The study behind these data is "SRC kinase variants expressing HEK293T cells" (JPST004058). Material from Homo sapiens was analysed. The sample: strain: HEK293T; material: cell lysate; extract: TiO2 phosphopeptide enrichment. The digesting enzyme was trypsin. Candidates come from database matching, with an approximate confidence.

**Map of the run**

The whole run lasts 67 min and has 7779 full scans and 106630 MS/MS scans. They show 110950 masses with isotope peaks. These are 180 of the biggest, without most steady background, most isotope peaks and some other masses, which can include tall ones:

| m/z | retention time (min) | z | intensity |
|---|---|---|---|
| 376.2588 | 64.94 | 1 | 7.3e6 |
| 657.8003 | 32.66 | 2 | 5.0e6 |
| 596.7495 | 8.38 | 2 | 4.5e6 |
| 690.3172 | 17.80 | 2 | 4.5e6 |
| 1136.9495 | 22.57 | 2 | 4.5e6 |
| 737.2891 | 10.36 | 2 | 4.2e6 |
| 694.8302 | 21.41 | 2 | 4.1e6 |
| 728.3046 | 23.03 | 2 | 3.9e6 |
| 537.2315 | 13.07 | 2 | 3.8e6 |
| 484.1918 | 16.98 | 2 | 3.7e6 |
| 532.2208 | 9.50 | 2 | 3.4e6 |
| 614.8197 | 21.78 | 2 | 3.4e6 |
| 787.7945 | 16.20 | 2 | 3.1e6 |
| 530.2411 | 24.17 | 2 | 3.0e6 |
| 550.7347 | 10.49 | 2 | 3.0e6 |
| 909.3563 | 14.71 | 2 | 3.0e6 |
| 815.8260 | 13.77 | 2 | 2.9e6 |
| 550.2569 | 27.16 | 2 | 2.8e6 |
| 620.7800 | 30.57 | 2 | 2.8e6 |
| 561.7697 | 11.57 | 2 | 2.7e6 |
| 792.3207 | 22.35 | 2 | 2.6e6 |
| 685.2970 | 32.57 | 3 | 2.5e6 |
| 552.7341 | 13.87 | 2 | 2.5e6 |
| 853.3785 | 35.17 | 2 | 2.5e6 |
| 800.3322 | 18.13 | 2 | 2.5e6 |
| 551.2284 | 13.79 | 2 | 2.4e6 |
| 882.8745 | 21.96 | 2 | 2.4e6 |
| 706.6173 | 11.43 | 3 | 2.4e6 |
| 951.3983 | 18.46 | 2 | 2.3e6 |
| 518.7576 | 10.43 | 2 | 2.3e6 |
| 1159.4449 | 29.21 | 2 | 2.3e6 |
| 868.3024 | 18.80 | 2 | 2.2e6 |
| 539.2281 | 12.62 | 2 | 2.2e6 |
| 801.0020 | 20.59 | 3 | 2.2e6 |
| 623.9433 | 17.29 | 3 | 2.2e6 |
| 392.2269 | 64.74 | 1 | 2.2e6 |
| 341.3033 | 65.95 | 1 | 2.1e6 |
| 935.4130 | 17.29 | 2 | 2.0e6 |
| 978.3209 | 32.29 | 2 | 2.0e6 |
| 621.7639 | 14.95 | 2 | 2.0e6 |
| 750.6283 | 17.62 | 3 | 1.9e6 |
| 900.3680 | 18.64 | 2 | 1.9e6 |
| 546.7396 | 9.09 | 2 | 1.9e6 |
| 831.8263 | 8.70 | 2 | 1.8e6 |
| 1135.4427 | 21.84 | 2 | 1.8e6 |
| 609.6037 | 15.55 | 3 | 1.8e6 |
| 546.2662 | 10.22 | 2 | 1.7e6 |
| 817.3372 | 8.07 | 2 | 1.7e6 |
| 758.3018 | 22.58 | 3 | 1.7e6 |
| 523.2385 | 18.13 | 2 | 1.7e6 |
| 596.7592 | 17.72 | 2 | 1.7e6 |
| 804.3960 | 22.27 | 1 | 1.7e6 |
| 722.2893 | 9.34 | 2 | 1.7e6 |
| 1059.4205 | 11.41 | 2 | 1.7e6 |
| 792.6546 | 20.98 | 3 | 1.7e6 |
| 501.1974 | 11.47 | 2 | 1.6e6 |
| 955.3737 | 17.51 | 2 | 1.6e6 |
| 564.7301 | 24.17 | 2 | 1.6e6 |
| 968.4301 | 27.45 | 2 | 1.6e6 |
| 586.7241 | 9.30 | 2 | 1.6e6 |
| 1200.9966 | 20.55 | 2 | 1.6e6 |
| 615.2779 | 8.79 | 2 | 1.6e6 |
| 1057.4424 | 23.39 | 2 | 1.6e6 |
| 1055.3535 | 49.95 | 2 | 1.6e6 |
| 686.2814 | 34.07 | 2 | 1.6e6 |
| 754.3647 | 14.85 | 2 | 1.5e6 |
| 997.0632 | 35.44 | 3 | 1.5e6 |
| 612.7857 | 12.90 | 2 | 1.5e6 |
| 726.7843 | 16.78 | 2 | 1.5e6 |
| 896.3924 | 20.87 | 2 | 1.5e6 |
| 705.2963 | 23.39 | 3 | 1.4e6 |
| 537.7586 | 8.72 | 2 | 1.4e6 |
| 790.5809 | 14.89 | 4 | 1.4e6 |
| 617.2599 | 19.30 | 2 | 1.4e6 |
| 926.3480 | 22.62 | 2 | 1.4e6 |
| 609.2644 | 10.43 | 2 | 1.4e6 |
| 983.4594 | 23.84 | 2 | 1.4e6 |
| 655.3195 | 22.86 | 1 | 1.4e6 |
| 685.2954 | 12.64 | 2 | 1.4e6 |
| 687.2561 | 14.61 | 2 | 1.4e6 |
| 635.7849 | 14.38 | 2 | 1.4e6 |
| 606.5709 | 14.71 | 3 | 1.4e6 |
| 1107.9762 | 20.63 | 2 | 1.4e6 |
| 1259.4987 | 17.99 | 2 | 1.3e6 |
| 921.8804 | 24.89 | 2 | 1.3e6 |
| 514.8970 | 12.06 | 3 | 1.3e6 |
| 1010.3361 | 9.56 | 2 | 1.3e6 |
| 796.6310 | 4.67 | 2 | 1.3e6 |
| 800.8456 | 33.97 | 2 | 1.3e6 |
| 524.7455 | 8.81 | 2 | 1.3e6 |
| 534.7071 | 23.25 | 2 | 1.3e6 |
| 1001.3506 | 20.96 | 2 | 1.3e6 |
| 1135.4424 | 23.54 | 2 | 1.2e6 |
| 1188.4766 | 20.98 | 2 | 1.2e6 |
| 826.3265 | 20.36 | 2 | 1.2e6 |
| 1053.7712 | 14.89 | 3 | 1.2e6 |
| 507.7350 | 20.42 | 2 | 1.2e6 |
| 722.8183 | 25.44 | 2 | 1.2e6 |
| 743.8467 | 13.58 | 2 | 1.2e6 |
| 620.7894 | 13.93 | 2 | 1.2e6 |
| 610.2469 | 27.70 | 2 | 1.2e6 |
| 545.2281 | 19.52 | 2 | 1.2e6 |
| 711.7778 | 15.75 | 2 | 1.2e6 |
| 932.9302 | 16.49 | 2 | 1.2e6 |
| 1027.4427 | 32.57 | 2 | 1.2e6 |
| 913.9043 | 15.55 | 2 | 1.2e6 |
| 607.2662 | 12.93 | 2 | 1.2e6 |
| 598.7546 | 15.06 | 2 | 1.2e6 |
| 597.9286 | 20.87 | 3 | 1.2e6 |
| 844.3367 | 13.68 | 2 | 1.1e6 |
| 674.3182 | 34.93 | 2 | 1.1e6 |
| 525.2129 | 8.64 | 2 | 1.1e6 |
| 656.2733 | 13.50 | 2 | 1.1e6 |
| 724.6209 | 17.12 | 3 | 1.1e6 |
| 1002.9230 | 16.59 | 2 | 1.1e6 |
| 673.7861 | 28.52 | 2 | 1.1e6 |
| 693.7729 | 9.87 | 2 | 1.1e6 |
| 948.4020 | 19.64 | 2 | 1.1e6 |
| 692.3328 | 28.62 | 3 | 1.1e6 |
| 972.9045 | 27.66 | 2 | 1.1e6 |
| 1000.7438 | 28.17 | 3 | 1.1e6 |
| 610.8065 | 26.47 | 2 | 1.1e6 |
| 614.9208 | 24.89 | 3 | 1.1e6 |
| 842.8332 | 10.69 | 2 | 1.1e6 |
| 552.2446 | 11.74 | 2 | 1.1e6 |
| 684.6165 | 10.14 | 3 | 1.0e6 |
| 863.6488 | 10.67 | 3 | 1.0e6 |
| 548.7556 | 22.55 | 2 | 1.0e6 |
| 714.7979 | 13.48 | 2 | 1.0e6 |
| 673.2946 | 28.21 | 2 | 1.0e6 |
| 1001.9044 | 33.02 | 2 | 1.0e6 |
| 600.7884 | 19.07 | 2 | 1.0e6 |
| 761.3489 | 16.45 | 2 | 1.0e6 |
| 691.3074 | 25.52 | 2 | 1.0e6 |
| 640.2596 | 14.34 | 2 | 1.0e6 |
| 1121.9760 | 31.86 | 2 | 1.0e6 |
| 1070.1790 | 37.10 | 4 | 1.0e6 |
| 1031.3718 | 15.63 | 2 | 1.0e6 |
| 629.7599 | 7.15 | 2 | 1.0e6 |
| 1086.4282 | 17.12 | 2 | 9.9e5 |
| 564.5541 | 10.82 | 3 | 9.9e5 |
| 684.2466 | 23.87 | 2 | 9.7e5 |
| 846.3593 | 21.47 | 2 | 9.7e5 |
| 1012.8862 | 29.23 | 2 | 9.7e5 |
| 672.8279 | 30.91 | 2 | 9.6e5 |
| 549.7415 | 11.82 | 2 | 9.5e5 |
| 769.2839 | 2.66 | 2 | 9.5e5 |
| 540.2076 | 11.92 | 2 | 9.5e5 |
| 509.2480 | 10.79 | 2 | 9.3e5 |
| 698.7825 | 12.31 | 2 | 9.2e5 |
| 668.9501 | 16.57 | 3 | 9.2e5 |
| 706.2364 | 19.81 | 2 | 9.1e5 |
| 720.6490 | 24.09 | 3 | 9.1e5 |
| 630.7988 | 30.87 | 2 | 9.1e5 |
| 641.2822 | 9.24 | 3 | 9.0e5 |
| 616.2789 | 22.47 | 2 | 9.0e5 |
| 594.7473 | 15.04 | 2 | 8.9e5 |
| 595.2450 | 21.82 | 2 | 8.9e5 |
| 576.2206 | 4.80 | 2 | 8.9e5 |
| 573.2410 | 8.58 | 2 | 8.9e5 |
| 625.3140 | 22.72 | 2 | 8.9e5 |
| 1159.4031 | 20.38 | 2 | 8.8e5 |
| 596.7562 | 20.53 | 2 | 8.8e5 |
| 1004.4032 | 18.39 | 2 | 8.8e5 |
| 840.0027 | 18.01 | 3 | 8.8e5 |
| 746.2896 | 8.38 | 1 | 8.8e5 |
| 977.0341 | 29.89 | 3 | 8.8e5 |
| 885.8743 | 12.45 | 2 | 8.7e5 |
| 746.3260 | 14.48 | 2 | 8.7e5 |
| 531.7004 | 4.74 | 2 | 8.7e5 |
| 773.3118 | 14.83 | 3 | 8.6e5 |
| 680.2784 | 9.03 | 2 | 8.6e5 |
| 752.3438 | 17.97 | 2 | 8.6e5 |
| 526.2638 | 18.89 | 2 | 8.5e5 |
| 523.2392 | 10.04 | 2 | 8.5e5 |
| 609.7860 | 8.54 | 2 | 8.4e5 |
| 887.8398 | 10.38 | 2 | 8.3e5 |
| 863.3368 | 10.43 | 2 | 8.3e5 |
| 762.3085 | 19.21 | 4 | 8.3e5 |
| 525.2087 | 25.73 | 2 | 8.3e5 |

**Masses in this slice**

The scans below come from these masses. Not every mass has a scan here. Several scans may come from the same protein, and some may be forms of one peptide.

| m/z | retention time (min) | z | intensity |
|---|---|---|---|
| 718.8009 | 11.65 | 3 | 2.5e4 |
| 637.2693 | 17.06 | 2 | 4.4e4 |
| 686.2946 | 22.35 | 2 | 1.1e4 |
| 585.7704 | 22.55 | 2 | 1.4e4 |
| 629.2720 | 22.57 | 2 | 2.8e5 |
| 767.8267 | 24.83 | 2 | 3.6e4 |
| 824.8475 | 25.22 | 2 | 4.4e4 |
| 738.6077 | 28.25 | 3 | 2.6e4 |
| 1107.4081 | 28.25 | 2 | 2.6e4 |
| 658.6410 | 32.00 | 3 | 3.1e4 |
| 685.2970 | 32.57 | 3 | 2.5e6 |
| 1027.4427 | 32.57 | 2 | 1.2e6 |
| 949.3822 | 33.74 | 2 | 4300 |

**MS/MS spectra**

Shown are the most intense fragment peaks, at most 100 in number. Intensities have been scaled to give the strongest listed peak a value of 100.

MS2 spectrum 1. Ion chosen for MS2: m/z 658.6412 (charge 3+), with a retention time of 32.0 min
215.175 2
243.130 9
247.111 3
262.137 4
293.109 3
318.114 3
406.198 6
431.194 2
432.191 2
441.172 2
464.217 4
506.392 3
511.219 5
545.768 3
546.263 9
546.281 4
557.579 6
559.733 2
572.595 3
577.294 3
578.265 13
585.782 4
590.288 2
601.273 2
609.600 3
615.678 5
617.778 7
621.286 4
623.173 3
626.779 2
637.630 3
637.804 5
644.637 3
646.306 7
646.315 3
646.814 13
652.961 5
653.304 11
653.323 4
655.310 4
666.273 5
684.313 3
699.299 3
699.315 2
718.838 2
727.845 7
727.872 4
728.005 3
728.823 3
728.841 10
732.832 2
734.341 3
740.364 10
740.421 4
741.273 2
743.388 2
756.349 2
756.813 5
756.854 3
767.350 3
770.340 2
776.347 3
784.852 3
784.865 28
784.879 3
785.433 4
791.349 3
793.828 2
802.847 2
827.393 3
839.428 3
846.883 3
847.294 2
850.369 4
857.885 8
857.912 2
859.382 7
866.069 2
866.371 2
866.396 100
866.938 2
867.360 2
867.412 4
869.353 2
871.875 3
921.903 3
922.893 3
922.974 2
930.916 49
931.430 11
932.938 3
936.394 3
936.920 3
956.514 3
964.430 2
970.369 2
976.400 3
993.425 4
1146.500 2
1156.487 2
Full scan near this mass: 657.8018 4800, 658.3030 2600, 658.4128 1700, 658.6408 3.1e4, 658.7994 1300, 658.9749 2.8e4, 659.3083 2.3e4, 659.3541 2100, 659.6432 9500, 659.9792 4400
First choice: LEYNYNSHNVYIMADK
Probability correct: 0.99
Peak labels: 243.130 [b2], 262.137 [y2], 318.114 [int(MAD)], 406.198 [b3], 431.194 [int(IMAD)], 464.217 [y4], 511.219 [b8 2+], 545.768 [y9 2+], 559.733 [b9-NH3 2+], 577.294 [y5], 617.778 [b10 2+], 637.804 [y11-NH3 2+], 646.306 [y11 2+], 652.961 [prec-NH3 3+], 666.273 [b5-NH3], 699.315 [b11 2+], 718.838 [y12-H2O 2+], 727.845 [y12 2+], 740.364 [y6], 776.347 [y13-NH3 2+], 784.865 [y13 2+], 839.428 [y7], 857.885 [y14-NH3 2+], 866.371 [b7-H2O], 866.396 [y14 2+], 867.360 [b7-NH3], 921.903 [y15-H2O 2+], 930.916 [y15 2+]

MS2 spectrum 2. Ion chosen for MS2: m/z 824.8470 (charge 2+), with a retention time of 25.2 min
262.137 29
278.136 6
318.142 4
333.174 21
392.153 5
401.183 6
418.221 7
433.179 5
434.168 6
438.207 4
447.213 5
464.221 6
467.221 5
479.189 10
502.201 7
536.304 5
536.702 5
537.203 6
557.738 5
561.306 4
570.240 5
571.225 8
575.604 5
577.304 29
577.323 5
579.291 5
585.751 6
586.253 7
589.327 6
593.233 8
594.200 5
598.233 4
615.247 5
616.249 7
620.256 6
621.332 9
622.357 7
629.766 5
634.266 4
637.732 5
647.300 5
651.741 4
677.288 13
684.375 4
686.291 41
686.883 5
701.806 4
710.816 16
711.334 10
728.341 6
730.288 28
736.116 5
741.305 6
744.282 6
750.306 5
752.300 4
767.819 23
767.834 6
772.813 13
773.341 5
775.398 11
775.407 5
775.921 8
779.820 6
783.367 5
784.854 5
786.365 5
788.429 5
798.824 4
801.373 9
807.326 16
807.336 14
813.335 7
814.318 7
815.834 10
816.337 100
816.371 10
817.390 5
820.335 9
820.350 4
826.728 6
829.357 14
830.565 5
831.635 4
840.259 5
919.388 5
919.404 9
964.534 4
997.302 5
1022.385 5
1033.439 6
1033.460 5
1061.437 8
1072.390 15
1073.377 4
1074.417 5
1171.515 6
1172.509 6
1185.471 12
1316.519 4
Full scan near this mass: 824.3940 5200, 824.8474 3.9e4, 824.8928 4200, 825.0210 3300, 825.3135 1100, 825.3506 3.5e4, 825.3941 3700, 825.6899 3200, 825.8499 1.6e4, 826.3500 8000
Relative to scan 1, this peptide measures about 325.22 Da lighter. Shared peaks include scan 1's y2, y4 and y5. Moved by the same mass, divided by the ion's charge: that scan's b11 2+ to 536.702 (b8 2+ here).
First choice: NYNSHNVY[Phospho]IMADK
Probability correct: 0.99
Peak labels: 262.137 [y2], 333.174 [y3], 392.153 [b3], 438.207 [int(SHNV)], 464.221 [y4], 479.189 [b4], 502.201 [int(YNSH)], 536.702 [b8 2+], 537.203 [b8 2+ iso1], 577.304 [y5], 585.751 [y9 2+], 586.253 [y9 2+ iso1], 593.233 [b9 2+], 598.233 [b5-H2O], 616.249 [b5], 620.256 [y10-H2O 2+], 677.288 [y11-H2O 2+], 686.291 [y11 2+], 730.288 [b6], 767.819 [y12 2+], 815.834 [prec-H2O 2+], 816.337 [prec-NH3 2+], 820.335 [y6], 829.357 [b7], 919.404 [y7], 1033.439 [y8], 1072.390 [b8], 1185.471 [b9], 1316.519 [b10]

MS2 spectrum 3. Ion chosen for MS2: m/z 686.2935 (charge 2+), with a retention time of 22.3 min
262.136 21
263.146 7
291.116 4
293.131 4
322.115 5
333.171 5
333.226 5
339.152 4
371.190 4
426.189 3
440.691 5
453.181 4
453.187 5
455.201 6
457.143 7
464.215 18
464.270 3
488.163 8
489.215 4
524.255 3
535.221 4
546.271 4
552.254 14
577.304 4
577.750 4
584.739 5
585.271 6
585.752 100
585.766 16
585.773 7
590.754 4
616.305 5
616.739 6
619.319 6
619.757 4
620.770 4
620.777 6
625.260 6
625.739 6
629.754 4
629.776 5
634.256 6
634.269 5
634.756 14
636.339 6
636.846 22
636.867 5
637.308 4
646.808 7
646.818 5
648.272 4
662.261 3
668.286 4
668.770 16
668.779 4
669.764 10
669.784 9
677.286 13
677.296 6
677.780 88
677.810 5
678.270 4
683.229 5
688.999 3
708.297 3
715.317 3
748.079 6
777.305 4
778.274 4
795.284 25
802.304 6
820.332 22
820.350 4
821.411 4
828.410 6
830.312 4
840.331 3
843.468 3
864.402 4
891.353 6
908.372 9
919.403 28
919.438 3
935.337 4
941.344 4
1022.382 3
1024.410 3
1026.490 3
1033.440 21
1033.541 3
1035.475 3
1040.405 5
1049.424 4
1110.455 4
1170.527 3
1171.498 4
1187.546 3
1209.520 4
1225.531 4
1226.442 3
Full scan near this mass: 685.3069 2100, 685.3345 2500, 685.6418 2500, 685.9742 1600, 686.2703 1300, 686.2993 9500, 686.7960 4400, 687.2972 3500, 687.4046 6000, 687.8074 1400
Against scan 2, the neutral mass is about 277.11 Da lighter. Shared peaks include that scan's y2, y3, y4, y5, y6, y7, y8 and y9 2+. Moved by the same mass: that scan's b6 to 453.181 (b4 here), b7 to 552.254 (b5 here), b8 to 795.284 (b6 here), b9 to 908.372 (b7 here).
First choice: NSHNVY[Phospho]IMADK
Probability correct: 0.99
Peak labels: 262.136 [y2], 322.115 [b3-NH3], 333.171 [y3], 453.181 [b4], 464.215 [y4], 488.163 [int(Y[Phospho]IM)], 524.255 [a5], 535.221 [b5-NH3], 552.254 [b5], 577.304 [y5], 585.752 [y9 2+], 637.308 [prec-H3PO4 2+], 677.286 [prec-H2O 2+], 677.780 [prec-NH3 2+], 795.284 [b6], 820.332 [y6], 891.353 [b7-NH3], 908.372 [b7], 919.403 [y7], 1022.382 [b8-NH3], 1033.440 [y8], 1110.455 [b9]

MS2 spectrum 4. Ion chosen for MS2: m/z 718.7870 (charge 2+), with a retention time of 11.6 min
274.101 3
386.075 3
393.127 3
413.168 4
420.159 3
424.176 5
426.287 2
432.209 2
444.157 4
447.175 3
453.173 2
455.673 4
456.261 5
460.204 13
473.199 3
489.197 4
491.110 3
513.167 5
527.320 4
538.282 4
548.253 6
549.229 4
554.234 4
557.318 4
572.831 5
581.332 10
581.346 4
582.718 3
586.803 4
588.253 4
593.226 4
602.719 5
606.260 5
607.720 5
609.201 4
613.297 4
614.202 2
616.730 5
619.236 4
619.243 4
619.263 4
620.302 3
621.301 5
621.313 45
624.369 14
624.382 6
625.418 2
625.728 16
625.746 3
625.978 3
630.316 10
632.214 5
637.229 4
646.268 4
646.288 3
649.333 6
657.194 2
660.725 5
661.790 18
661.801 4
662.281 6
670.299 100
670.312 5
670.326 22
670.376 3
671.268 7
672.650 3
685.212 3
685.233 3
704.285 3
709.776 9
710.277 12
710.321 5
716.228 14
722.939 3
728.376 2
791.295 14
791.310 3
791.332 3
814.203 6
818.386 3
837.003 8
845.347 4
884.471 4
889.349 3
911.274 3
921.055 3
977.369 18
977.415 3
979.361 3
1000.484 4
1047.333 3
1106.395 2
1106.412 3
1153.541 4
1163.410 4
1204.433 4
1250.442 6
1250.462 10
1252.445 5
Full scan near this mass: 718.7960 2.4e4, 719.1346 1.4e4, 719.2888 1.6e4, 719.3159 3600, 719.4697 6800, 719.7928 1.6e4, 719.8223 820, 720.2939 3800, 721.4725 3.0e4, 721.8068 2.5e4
First choice: SVSGEGEGDATY[Phospho]GK
Probability correct: 0.98
Peak labels: 432.209 [a5], 460.204 [b5], 616.730 [y12-H2O 2+], 619.243 [y5], 625.728 [y12 2+], 646.268 [b7], 709.776 [prec-H2O 2+], 710.277 [prec-NH3 2+], 791.295 [y7], 889.349 [b10], 977.369 [y9], 1106.412 [y10], 1163.410 [y11], 1250.462 [y12]

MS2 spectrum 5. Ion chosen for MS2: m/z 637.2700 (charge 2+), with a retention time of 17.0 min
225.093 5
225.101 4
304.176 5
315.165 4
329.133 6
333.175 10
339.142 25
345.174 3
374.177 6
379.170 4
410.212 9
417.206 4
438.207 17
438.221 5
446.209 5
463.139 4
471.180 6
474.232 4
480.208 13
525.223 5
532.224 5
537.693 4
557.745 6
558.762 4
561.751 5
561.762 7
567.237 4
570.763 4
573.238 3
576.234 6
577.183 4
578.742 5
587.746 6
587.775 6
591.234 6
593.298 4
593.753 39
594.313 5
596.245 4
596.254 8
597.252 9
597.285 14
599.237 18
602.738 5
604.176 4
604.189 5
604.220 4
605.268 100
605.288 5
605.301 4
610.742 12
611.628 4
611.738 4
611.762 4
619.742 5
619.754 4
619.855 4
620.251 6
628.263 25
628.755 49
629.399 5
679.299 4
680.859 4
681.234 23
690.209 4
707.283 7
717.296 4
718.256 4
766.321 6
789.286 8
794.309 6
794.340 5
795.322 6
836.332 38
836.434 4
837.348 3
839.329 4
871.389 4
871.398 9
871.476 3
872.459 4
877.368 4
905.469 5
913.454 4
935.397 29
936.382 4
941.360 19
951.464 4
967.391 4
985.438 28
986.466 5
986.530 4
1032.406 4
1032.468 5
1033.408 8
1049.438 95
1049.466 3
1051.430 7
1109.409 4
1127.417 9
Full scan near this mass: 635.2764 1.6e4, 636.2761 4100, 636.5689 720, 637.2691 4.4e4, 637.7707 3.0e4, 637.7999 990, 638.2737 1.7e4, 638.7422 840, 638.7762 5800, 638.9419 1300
First choice: SHNVY[Phospho]IM[Oxidation]ADK
Probability correct: 0.99
Peak labels: 225.101 [b2], 315.165 [y3-H2O], 333.175 [y3], 339.142 [b3], 410.212 [a4], 438.207 [b4], 471.180 [b7 2+], 480.208 [y4], 525.223 [y8 2+], 561.751 [y9-CH4SO 2+], 593.298 [y5], 593.753 [y9 2+], 605.268 [prec-CH4SO 2+], 628.263 [prec-H2O 2+], 628.755 [prec-NH3 2+], 681.234 [b5], 794.309 [b6], 836.332 [y6], 871.398 [y7-CH4SO], 935.397 [y7], 941.360 [b7], 985.438 [y8-CH4SO], 1032.406 [y8-NH3], 1049.438 [y8], 1109.409 [b9-H2O], 1127.417 [b9]

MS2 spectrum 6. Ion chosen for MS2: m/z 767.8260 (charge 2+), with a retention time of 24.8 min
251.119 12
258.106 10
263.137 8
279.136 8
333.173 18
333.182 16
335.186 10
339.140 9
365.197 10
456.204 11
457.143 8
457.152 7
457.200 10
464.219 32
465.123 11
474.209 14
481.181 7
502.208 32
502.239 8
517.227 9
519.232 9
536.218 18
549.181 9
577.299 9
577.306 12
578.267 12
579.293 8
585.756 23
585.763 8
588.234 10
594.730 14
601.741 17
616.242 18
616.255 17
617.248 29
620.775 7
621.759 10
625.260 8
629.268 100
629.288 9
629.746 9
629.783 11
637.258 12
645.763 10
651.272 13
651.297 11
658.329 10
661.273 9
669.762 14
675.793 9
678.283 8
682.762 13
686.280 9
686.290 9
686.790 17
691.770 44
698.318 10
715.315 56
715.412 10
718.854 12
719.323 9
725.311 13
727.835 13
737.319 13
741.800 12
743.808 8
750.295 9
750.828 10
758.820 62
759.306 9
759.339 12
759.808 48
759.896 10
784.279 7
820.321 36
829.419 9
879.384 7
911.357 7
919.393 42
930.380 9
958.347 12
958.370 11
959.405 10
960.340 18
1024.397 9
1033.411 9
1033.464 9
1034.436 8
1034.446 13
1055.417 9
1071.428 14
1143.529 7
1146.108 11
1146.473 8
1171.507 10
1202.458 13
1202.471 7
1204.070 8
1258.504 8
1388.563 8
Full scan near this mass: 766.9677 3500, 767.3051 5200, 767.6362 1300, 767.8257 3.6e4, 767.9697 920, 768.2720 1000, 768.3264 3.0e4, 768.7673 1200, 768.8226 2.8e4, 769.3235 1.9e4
Compared with scan 2, this peptide measures about 114.04 Da lighter. The peaks in common include that scan's y3, y4, y5, y6, y7, y9 2+ and y11 2+. Moved by the same mass: scan 2's b5 to 502.208 (b4 here), b6 to 616.242 (b5 here), b7 to 715.315 (b6 here), b8 to 958.347 (b7 here), b9 to 1071.428 (b8 here).
First choice: YNSHNVY[Phospho]IMADK
Probability correct: 0.99
Peak labels: 333.173 [y3], 339.140 [int(NSH)], 464.219 [y4], 474.209 [a4], 502.208 [b4], 517.227 [y8 2+], 536.218 [b8 2+], 577.299 [y5], 585.756 [y9 2+], 601.741 [b9 2+], 616.242 [b5], 629.268 [y10 2+], 637.258 [b10 2+], 686.290 [y11 2+], 715.315 [b6], 758.820 [prec-H2O 2+], 759.306 [prec-NH3 2+], 820.321 [y6], 919.393 [y7], 958.347 [b7], 1071.428 [b8], 1202.471 [b9]

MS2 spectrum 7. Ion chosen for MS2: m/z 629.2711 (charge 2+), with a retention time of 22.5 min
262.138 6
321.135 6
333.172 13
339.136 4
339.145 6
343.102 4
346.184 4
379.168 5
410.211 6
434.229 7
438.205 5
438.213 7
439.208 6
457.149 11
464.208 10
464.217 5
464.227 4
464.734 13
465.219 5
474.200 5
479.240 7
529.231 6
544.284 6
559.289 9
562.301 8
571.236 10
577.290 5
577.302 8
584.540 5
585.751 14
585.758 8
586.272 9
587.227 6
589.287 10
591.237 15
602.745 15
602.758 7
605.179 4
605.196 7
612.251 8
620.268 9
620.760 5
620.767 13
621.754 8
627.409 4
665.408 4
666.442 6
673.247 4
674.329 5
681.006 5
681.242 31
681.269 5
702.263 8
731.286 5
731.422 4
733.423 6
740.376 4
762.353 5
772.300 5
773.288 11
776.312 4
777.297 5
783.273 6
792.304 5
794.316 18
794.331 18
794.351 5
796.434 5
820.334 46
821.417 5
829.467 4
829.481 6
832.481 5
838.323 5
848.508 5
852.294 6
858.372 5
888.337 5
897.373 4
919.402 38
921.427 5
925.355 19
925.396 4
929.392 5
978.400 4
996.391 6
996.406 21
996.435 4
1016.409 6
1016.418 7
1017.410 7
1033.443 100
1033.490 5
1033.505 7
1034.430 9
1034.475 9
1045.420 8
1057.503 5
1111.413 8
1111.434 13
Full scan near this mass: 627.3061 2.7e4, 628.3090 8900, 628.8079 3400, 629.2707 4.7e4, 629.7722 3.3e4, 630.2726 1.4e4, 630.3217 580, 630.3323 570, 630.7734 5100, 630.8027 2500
Against scan 5, the neutral mass is about 16.00 Da lighter. Shared peaks include that scan's b3, b4, b5 and y3. Shifted by that mass: scan 5's b7 to 925.355, b9 to 1111.434, y4 to 464.217, y5 to 577.302, y6 to 820.334.
First choice: SHNVY[Phospho]IMADK
Probability correct: 0.99
Peak labels: 262.138 [y2], 321.135 [b3-H2O], 333.172 [y3], 339.145 [b3], 438.213 [b4], 457.149 [int(NVY[Phospho])], 464.217 [y4], 559.289 [y5-H2O], 577.302 [y5], 585.751 [y9 2+], 620.268 [prec-H2O 2+], 620.760 [prec-NH3 2+], 620.767 [prec-H2O 2+ iso1], 681.242 [b5], 776.312 [b6-H2O], 777.297 [b6-NH3], 794.331 [b6], 820.334 [y6], 897.373 [a7], 919.402 [y7], 925.355 [b7], 978.400 [b8-H2O], 996.406 [b8], 1016.418 [y8-NH3], 1033.443 [y8], 1111.434 [b9]

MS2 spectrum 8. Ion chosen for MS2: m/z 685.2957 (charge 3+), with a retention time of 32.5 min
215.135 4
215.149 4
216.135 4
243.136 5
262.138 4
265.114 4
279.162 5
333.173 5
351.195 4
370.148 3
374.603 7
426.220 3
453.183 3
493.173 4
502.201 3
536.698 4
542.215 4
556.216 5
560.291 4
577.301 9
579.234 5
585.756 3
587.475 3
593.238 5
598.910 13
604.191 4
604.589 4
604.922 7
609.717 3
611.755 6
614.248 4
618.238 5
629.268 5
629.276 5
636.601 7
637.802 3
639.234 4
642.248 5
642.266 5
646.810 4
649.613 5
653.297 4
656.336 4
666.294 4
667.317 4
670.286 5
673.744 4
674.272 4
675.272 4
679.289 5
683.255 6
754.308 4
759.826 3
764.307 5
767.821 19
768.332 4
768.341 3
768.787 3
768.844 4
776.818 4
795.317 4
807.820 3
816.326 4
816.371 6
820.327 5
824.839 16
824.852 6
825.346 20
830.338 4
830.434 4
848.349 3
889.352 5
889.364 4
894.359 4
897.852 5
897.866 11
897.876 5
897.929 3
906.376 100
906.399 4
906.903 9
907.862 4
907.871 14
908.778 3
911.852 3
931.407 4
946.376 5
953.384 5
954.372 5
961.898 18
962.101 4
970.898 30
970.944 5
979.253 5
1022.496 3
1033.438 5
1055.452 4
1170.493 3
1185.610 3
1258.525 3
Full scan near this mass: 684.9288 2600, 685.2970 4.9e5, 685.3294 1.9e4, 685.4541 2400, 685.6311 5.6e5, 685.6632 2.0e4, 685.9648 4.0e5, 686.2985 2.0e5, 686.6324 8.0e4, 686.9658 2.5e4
Relative to scan 1, this peptide measures about 79.96 Da heavier. The peaks in common include that scan's b2, y2 and y5. Moved by the same mass, divided by the ion's charge: that scan's y6 to 820.327, y9 2+ to 585.756, y12 2+ to 767.821, y13 2+ to 824.839, y14 2+ to 906.376.
First choice: LEYNYNSHNVY[Phospho]IMADK
Probability correct: 0.99
Peak labels: 215.135 [a2], 243.136 [b2], 262.138 [y2], 333.173 [y3], 453.183 [int(NSHN)], 502.201 [int(YNSH)], 577.301 [y5], 585.756 [y9 2+], 629.268 [y10 2+], 679.289 [prec-H2O 3+], 767.821 [y12 2+], 816.326 [y13-NH3 2+], 820.327 [y6], 824.839 [y13 2+], 825.346 [y13 2+ iso1], 897.866 [y14-NH3 2+], 906.376 [y14 2+], 954.372 [b15 2+], 961.898 [y15-H2O 2+], 970.898 [y15 2+], 1033.438 [y8], 1170.493 [y9]

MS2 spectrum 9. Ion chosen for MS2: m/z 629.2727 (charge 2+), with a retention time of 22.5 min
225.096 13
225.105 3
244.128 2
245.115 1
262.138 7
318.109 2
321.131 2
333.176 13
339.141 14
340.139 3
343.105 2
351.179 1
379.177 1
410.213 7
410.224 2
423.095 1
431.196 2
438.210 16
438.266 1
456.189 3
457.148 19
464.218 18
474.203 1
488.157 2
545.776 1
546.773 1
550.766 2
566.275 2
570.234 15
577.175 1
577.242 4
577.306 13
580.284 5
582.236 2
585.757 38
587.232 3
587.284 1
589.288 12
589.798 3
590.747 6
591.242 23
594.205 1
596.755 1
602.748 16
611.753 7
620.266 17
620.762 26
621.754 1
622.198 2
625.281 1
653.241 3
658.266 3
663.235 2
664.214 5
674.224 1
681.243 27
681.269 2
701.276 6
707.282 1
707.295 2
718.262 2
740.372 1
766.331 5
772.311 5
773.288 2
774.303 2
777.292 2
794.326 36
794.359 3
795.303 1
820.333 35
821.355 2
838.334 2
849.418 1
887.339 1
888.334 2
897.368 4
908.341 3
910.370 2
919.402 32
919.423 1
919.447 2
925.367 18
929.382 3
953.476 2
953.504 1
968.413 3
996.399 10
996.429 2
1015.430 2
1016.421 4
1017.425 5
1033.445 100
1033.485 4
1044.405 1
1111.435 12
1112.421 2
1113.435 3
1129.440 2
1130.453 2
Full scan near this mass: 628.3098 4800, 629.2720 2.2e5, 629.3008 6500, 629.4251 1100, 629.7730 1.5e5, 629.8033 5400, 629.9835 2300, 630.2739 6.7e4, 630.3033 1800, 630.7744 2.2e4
The same precursor as scan 7 and at about the same time. Recurring here: scan 7's y2, y3, y4, y5, y6, y7, y8 and y9 2+.
First choice: SHNVY[Phospho]IMADK
Probability correct: 0.99
Peak labels: 225.096 [b2], 244.128 [y2-H2O], 245.115 [y2-NH3], 262.138 [y2], 321.131 [b3-H2O], 333.176 [y3], 339.141 [b3], 343.105 [int(VY[Phospho])], 351.179 [int(HNV)], 410.213 [a4], 431.196 [int(IMAD)], 438.210 [b4], 456.189 [int(VY[Phospho]I)], 457.148 [int(NVY[Phospho])], 464.218 [y4], 570.234 [int(NVY[Phospho]I)], 577.242 [y9-NH3 2+], 577.306 [y5], 580.284 [prec-H3PO4 2+], 585.757 [y9 2+], 587.232 [int(VY[Phospho]IM)], 594.205 [int(HNVY[Phospho])], 620.266 [prec-H2O 2+], 620.762 [prec-NH3 2+], 663.235 [b5-H2O], 664.214 [b5-NH3], 681.243 [b5], 766.331 [a6], 777.292 [b6-NH3], 794.326 [b6], 820.333 [y6], 897.368 [a7], 908.341 [b7-NH3], 919.402 [y7], 925.367 [b7], 968.413 [a8], 996.399 [b8], 1015.430 [y8-H2O], 1016.421 [y8-NH3], 1033.445 [y8], 1111.435 [b9]

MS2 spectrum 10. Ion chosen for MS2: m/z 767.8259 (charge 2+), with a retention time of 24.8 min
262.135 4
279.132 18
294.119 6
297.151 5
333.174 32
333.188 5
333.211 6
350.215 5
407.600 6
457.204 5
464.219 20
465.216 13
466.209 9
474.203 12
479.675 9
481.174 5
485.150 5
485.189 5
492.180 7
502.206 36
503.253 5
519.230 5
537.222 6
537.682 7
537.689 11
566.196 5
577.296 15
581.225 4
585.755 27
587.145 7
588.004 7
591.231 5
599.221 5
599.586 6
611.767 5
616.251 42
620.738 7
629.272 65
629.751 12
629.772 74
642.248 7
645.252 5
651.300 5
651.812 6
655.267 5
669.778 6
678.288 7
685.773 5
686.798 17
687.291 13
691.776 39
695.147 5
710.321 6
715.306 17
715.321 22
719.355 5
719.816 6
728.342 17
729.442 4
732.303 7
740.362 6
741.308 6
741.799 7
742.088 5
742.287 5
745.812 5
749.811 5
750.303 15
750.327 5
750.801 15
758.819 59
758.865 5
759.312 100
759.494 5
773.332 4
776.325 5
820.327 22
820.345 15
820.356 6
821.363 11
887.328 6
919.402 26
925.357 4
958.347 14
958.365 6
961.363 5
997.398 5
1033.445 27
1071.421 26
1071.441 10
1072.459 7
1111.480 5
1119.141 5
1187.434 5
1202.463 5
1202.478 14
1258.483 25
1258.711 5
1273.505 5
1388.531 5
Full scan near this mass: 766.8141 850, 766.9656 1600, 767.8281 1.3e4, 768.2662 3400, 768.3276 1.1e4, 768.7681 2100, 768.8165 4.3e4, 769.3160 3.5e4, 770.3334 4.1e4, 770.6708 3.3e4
The same precursor as scan 6 and at about the same time. Shared peaks include that scan's b9, y3, y4, y5, y6, y7, y9 2+ and y10 2+.
First choice: YNSHNVY[Phospho]IMADK
Probability correct: 0.99
Peak labels: 262.135 [y2], 333.174 [y3], 464.219 [y4], 479.675 [b7 2+], 502.206 [b4], 577.296 [y5], 585.755 [y9 2+], 599.221 [b5-NH3], 616.251 [b5], 629.272 [y10 2+], 629.772 [y10 2+ iso1], 685.773 [b11-H2O 2+], 715.321 [b6], 758.819 [prec-H2O 2+], 759.312 [prec-NH3 2+], 820.327 [y6], 919.402 [y7], 958.347 [b7], 1033.445 [y8], 1071.421 [b8], 1202.463 [b9], 1273.505 [b10], 1388.531 [b11]

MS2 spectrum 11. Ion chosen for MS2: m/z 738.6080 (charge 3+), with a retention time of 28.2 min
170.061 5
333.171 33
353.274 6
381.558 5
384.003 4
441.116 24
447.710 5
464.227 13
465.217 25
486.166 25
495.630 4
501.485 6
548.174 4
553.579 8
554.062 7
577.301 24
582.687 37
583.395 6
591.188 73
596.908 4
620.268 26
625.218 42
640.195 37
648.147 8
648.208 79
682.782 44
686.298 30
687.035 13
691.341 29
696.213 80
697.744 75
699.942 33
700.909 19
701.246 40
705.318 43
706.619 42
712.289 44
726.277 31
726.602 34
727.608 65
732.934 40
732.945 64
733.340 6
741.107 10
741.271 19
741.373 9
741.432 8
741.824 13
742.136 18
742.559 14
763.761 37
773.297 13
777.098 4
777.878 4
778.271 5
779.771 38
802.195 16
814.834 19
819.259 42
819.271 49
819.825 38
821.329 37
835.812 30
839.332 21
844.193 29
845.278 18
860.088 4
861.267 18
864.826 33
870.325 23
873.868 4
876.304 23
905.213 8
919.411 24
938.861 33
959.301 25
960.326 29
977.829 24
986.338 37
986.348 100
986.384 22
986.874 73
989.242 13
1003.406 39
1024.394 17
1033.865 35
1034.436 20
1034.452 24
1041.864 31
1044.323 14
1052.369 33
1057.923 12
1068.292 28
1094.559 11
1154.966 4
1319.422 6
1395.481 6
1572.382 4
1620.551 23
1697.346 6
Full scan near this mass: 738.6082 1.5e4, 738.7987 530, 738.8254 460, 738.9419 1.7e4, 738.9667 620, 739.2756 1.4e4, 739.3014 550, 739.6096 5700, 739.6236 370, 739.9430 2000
Relative to scan 8, this peptide measures about 159.94 Da heavier. The peaks in common include scan 8's y3 and y5. Moved by the same mass, divided by the ion's charge: that scan's y14 2+ to 986.338.
First choice: LEY[Phospho]NY[Phospho]NSHNVY[Phospho]IMADK
Probability correct: 0.95
Peak labels: 333.171 [y3], 486.166 [b3], 577.301 [y5], 591.188 [b8 2+], 620.268 [y10-H2O 2+], 648.208 [b9 2+], 686.298 [y11 2+], 697.744 [b10 2+], 700.909 [y15 3+], 701.246 [y15 3+ iso1], 732.934 [prec-NH3 3+], 819.259 [b11 2+], 864.826 [y13 2+], 919.411 [y7], 977.829 [y14-NH3 2+], 986.338 [y14 2+], 1041.864 [y15-H2O 2+], 1044.323 [b7]

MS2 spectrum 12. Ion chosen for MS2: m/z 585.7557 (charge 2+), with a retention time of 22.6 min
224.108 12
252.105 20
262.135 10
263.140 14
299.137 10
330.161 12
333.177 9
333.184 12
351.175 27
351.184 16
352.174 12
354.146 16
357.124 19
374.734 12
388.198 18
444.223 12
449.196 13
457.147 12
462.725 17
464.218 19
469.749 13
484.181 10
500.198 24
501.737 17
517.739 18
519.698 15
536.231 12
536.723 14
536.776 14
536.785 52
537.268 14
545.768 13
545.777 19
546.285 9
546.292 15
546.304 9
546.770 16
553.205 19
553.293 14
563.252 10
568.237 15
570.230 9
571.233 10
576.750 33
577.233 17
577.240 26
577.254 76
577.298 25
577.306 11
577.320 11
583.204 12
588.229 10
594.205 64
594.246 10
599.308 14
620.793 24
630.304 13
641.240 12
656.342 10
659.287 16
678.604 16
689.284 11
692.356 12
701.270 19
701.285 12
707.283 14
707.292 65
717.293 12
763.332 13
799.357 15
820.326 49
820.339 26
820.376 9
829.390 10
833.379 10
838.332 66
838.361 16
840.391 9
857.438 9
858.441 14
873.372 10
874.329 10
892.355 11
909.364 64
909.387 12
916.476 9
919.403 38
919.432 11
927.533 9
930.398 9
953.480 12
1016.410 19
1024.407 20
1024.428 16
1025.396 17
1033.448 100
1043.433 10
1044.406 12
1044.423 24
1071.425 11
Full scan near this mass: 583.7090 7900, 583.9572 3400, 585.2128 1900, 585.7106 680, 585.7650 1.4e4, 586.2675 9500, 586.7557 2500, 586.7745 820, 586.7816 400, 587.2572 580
Relative to scan 7, the neutral mass is about 87.03 Da lighter. The two peak together, so the shorter may have broken off the longer in the ion source. Recurring here: scan 7's y2, y3, y4, y5, y6, y7 and y8. Shifted by that mass: scan 7's b4 to 351.175 (b3 here), b5 to 594.205 (b4 here), b6 to 707.292 (b5 here), b7 to 838.332 (b6 here), b8 to 909.364 (b7 here).
First choice: HNVY[Phospho]IMADK
Probability correct: 0.99
Peak labels: 252.105 [b2], 262.135 [y2], 333.177 [y3], 351.175 [b3], 354.146 [b5 2+], 457.147 [int(NVY[Phospho])], 464.218 [y4], 536.776 [prec-H3PO4 2+], 570.230 [int(NVY[Phospho]I)], 576.750 [prec-H2O 2+], 577.240 [prec-NH3 2+], 577.298 [y5], 594.205 [b4], 689.284 [b5-H2O], 707.292 [b5], 820.326 [y6], 838.332 [b6], 892.355 [b7-NH3], 909.364 [b7], 919.403 [y7], 1016.410 [y8-NH3], 1024.407 [b8], 1033.448 [y8]

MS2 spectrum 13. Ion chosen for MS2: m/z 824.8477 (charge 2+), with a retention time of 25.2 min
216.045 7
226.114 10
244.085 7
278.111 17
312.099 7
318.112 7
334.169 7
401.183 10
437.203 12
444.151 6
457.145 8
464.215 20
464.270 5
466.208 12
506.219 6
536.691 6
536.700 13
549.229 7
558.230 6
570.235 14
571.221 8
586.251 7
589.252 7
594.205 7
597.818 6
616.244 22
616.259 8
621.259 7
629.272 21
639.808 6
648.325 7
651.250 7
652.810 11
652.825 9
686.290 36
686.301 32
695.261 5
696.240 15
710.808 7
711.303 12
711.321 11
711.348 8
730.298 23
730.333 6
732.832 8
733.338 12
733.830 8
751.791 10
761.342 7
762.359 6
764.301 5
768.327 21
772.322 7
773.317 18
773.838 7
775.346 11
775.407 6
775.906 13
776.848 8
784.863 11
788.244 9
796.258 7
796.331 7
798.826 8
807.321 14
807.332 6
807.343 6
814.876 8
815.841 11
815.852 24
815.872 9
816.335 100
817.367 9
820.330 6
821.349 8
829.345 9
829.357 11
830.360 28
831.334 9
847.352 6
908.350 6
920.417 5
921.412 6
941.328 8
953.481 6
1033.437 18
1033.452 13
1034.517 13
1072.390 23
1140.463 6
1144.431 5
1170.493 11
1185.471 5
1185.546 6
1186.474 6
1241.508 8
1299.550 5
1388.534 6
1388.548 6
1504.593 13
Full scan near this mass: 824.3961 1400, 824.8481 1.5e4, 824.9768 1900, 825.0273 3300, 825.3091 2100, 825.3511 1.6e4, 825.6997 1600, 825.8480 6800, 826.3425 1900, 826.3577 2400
The same precursor as scan 2 and at about the same time. Recurring here: that scan's b7, b8, b8 2+, b9, y4, y6, y8 and y11 2+.
First choice: NYNSHNVY[Phospho]IMADK
Probability correct: 0.99
Peak labels: 278.111 [b2], 318.112 [int(MAD)], 457.145 [int(NVY[Phospho])], 464.215 [y4], 536.700 [b8 2+], 570.235 [int(NVY[Phospho]I)], 594.205 [int(HNVY[Phospho])], 616.244 [b5], 629.272 [y10 2+], 686.290 [y11 2+], 730.298 [b6], 751.791 [b12 2+], 815.841 [prec-H2O 2+], 816.335 [prec-NH3 2+], 820.330 [y6], 829.357 [b7], 1033.437 [y8], 1072.390 [b8], 1170.493 [y9], 1185.471 [b9], 1186.474 [b9 iso1]

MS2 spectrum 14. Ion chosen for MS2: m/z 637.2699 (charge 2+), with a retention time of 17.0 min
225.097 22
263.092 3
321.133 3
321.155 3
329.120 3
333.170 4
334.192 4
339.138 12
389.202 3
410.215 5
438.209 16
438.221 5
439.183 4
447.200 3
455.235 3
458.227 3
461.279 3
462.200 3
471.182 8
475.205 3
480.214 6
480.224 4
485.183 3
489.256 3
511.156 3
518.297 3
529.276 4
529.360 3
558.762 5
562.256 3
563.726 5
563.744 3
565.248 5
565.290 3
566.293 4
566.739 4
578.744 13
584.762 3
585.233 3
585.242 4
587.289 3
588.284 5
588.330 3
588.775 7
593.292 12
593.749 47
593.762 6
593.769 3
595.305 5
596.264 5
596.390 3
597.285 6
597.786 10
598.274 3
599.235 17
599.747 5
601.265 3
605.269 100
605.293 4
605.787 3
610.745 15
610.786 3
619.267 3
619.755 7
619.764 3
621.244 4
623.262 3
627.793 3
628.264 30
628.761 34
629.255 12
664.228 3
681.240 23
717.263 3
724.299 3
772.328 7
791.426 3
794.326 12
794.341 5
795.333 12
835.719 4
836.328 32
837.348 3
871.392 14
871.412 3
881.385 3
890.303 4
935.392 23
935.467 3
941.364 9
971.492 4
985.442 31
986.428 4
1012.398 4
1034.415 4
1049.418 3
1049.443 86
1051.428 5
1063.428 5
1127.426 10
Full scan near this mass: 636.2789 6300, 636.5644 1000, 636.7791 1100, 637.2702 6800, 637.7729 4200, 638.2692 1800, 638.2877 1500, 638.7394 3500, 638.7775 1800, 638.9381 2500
Same precursor as scan 5 and at about the same time. The peaks in common include scan 5's b9, y3, y4, y5, y6, y7, y8 and y9 2+.
First choice: SHNVY[Phospho]IM[Oxidation]ADK
Probability correct: 0.99
Peak labels: 225.097 [b2], 321.133 [b3-H2O], 333.170 [y3], 339.138 [b3], 410.215 [a4], 438.209 [b4], 462.200 [y4-H2O], 471.182 [b7 2+], 480.214 [y4], 585.242 [y9-NH3 2+], 588.284 [prec-H3PO4 2+], 593.292 [y5], 593.749 [y9 2+], 605.269 [prec-CH4SO 2+], 628.264 [prec-H2O 2+], 628.761 [prec-NH3 2+], 681.240 [b5], 772.328 [y6-CH4SO], 794.326 [b6], 795.333 [b6 iso1], 836.328 [y6], 871.392 [y7-CH4SO], 935.392 [y7], 941.364 [b7], 985.442 [y8-CH4SO], 1012.398 [b8], 1049.443 [y8], 1063.428 [b9-CH4SO], 1127.426 [b9]

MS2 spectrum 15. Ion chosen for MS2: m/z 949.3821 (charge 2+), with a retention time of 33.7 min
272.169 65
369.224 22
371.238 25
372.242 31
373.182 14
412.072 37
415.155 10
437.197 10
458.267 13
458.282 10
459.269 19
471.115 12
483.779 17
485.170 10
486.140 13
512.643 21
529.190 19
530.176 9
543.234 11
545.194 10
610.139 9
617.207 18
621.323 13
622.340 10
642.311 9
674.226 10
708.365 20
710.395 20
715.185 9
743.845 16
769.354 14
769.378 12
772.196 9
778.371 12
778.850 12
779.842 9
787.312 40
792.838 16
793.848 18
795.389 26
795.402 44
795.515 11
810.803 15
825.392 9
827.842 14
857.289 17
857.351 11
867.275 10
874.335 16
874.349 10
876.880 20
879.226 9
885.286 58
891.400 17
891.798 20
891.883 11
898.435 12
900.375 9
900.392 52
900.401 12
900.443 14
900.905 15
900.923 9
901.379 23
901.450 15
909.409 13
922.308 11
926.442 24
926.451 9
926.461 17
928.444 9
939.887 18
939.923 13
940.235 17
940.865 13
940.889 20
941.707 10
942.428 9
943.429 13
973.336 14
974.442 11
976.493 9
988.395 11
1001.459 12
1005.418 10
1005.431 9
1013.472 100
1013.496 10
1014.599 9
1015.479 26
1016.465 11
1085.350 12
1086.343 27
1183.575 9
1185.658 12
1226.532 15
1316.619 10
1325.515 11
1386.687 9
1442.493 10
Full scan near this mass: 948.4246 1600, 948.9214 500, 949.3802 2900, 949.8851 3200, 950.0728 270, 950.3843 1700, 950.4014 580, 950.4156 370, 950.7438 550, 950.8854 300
First choice: DES[Phospho]TDSGLSMSSYSVPR
Probability correct: 0.55
Other candidates: DEST[Phospho]DSGLSMSSYSVPR (0.30); DESTDS[Phospho]GLSMSSYSVPR (0.15)
The doubt is over which residue is modified.
Peak labels, taking the likeliest candidate: 272.169 [y2], 371.238 [y3], 412.072 [b3], 458.267 [y4], 530.176 [b5-H3PO4], 610.139 [b5-H2O], 617.207 [b6-H3PO4], 621.323 [y5], 674.226 [b7-H3PO4], 708.365 [y6], 715.185 [b6], 743.845 [y14 2+], 772.196 [b7], 778.371 [y7-NH3], 787.312 [b8-H3PO4], 795.402 [y7], 857.289 [a8], 867.275 [b8-H2O], 874.349 [b9-H3PO4], 885.286 [b8], 891.883 [y16 2+], 900.392 [prec-H3PO4 2+], 909.409 [y8-NH3], 926.442 [y8], 940.865 [prec-NH3 2+], 1013.472 [y9], 1085.350 [b10-H2O], 1183.575 [y11]

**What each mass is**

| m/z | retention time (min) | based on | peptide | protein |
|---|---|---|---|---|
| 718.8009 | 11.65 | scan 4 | SVSGEGEGDATY[Phospho]GK | GFP |
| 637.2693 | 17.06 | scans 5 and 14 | SHNVY[Phospho]IM[Oxidation]ADK | GFP |
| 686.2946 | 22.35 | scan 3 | NSHNVY[Phospho]IMADK | GFP |
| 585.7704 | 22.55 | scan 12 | HNVY[Phospho]IMADK | GFP |
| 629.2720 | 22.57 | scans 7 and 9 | SHNVY[Phospho]IMADK | GFP |
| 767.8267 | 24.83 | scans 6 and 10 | YNSHNVY[Phospho]IMADK | GFP |
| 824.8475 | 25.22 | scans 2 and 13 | NYNSHNVY[Phospho]IMADK | GFP |
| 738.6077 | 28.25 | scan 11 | LEY[Phospho]NY[Phospho]NSHNVY[Phospho]IMADK | GFP |
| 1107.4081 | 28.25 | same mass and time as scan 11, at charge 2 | LEY[Phospho]NY[Phospho]NSHNVY[Phospho]IMADK | GFP |
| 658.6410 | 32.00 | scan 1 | LEYNYNSHNVYIMADK | GFP |
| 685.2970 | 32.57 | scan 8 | LEYNYNSHNVY[Phospho]IMADK | GFP |
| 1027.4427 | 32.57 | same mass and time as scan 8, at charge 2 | LEYNYNSHNVY[Phospho]IMADK | GFP |
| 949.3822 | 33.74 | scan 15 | DES[Phospho]TDSGLSMSSYSVPR (site uncertain) | YAP1 |

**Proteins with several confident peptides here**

- Scans 1, 2, 3, 4, 5, 6, 7, 8, 9, 10, 11, 12, 13 and 14: 7 peptides of Green fluorescent protein (GFP, P42212, Aequorea victoria). These scans cover residues 28-41 and 141-156 of its 238 residues.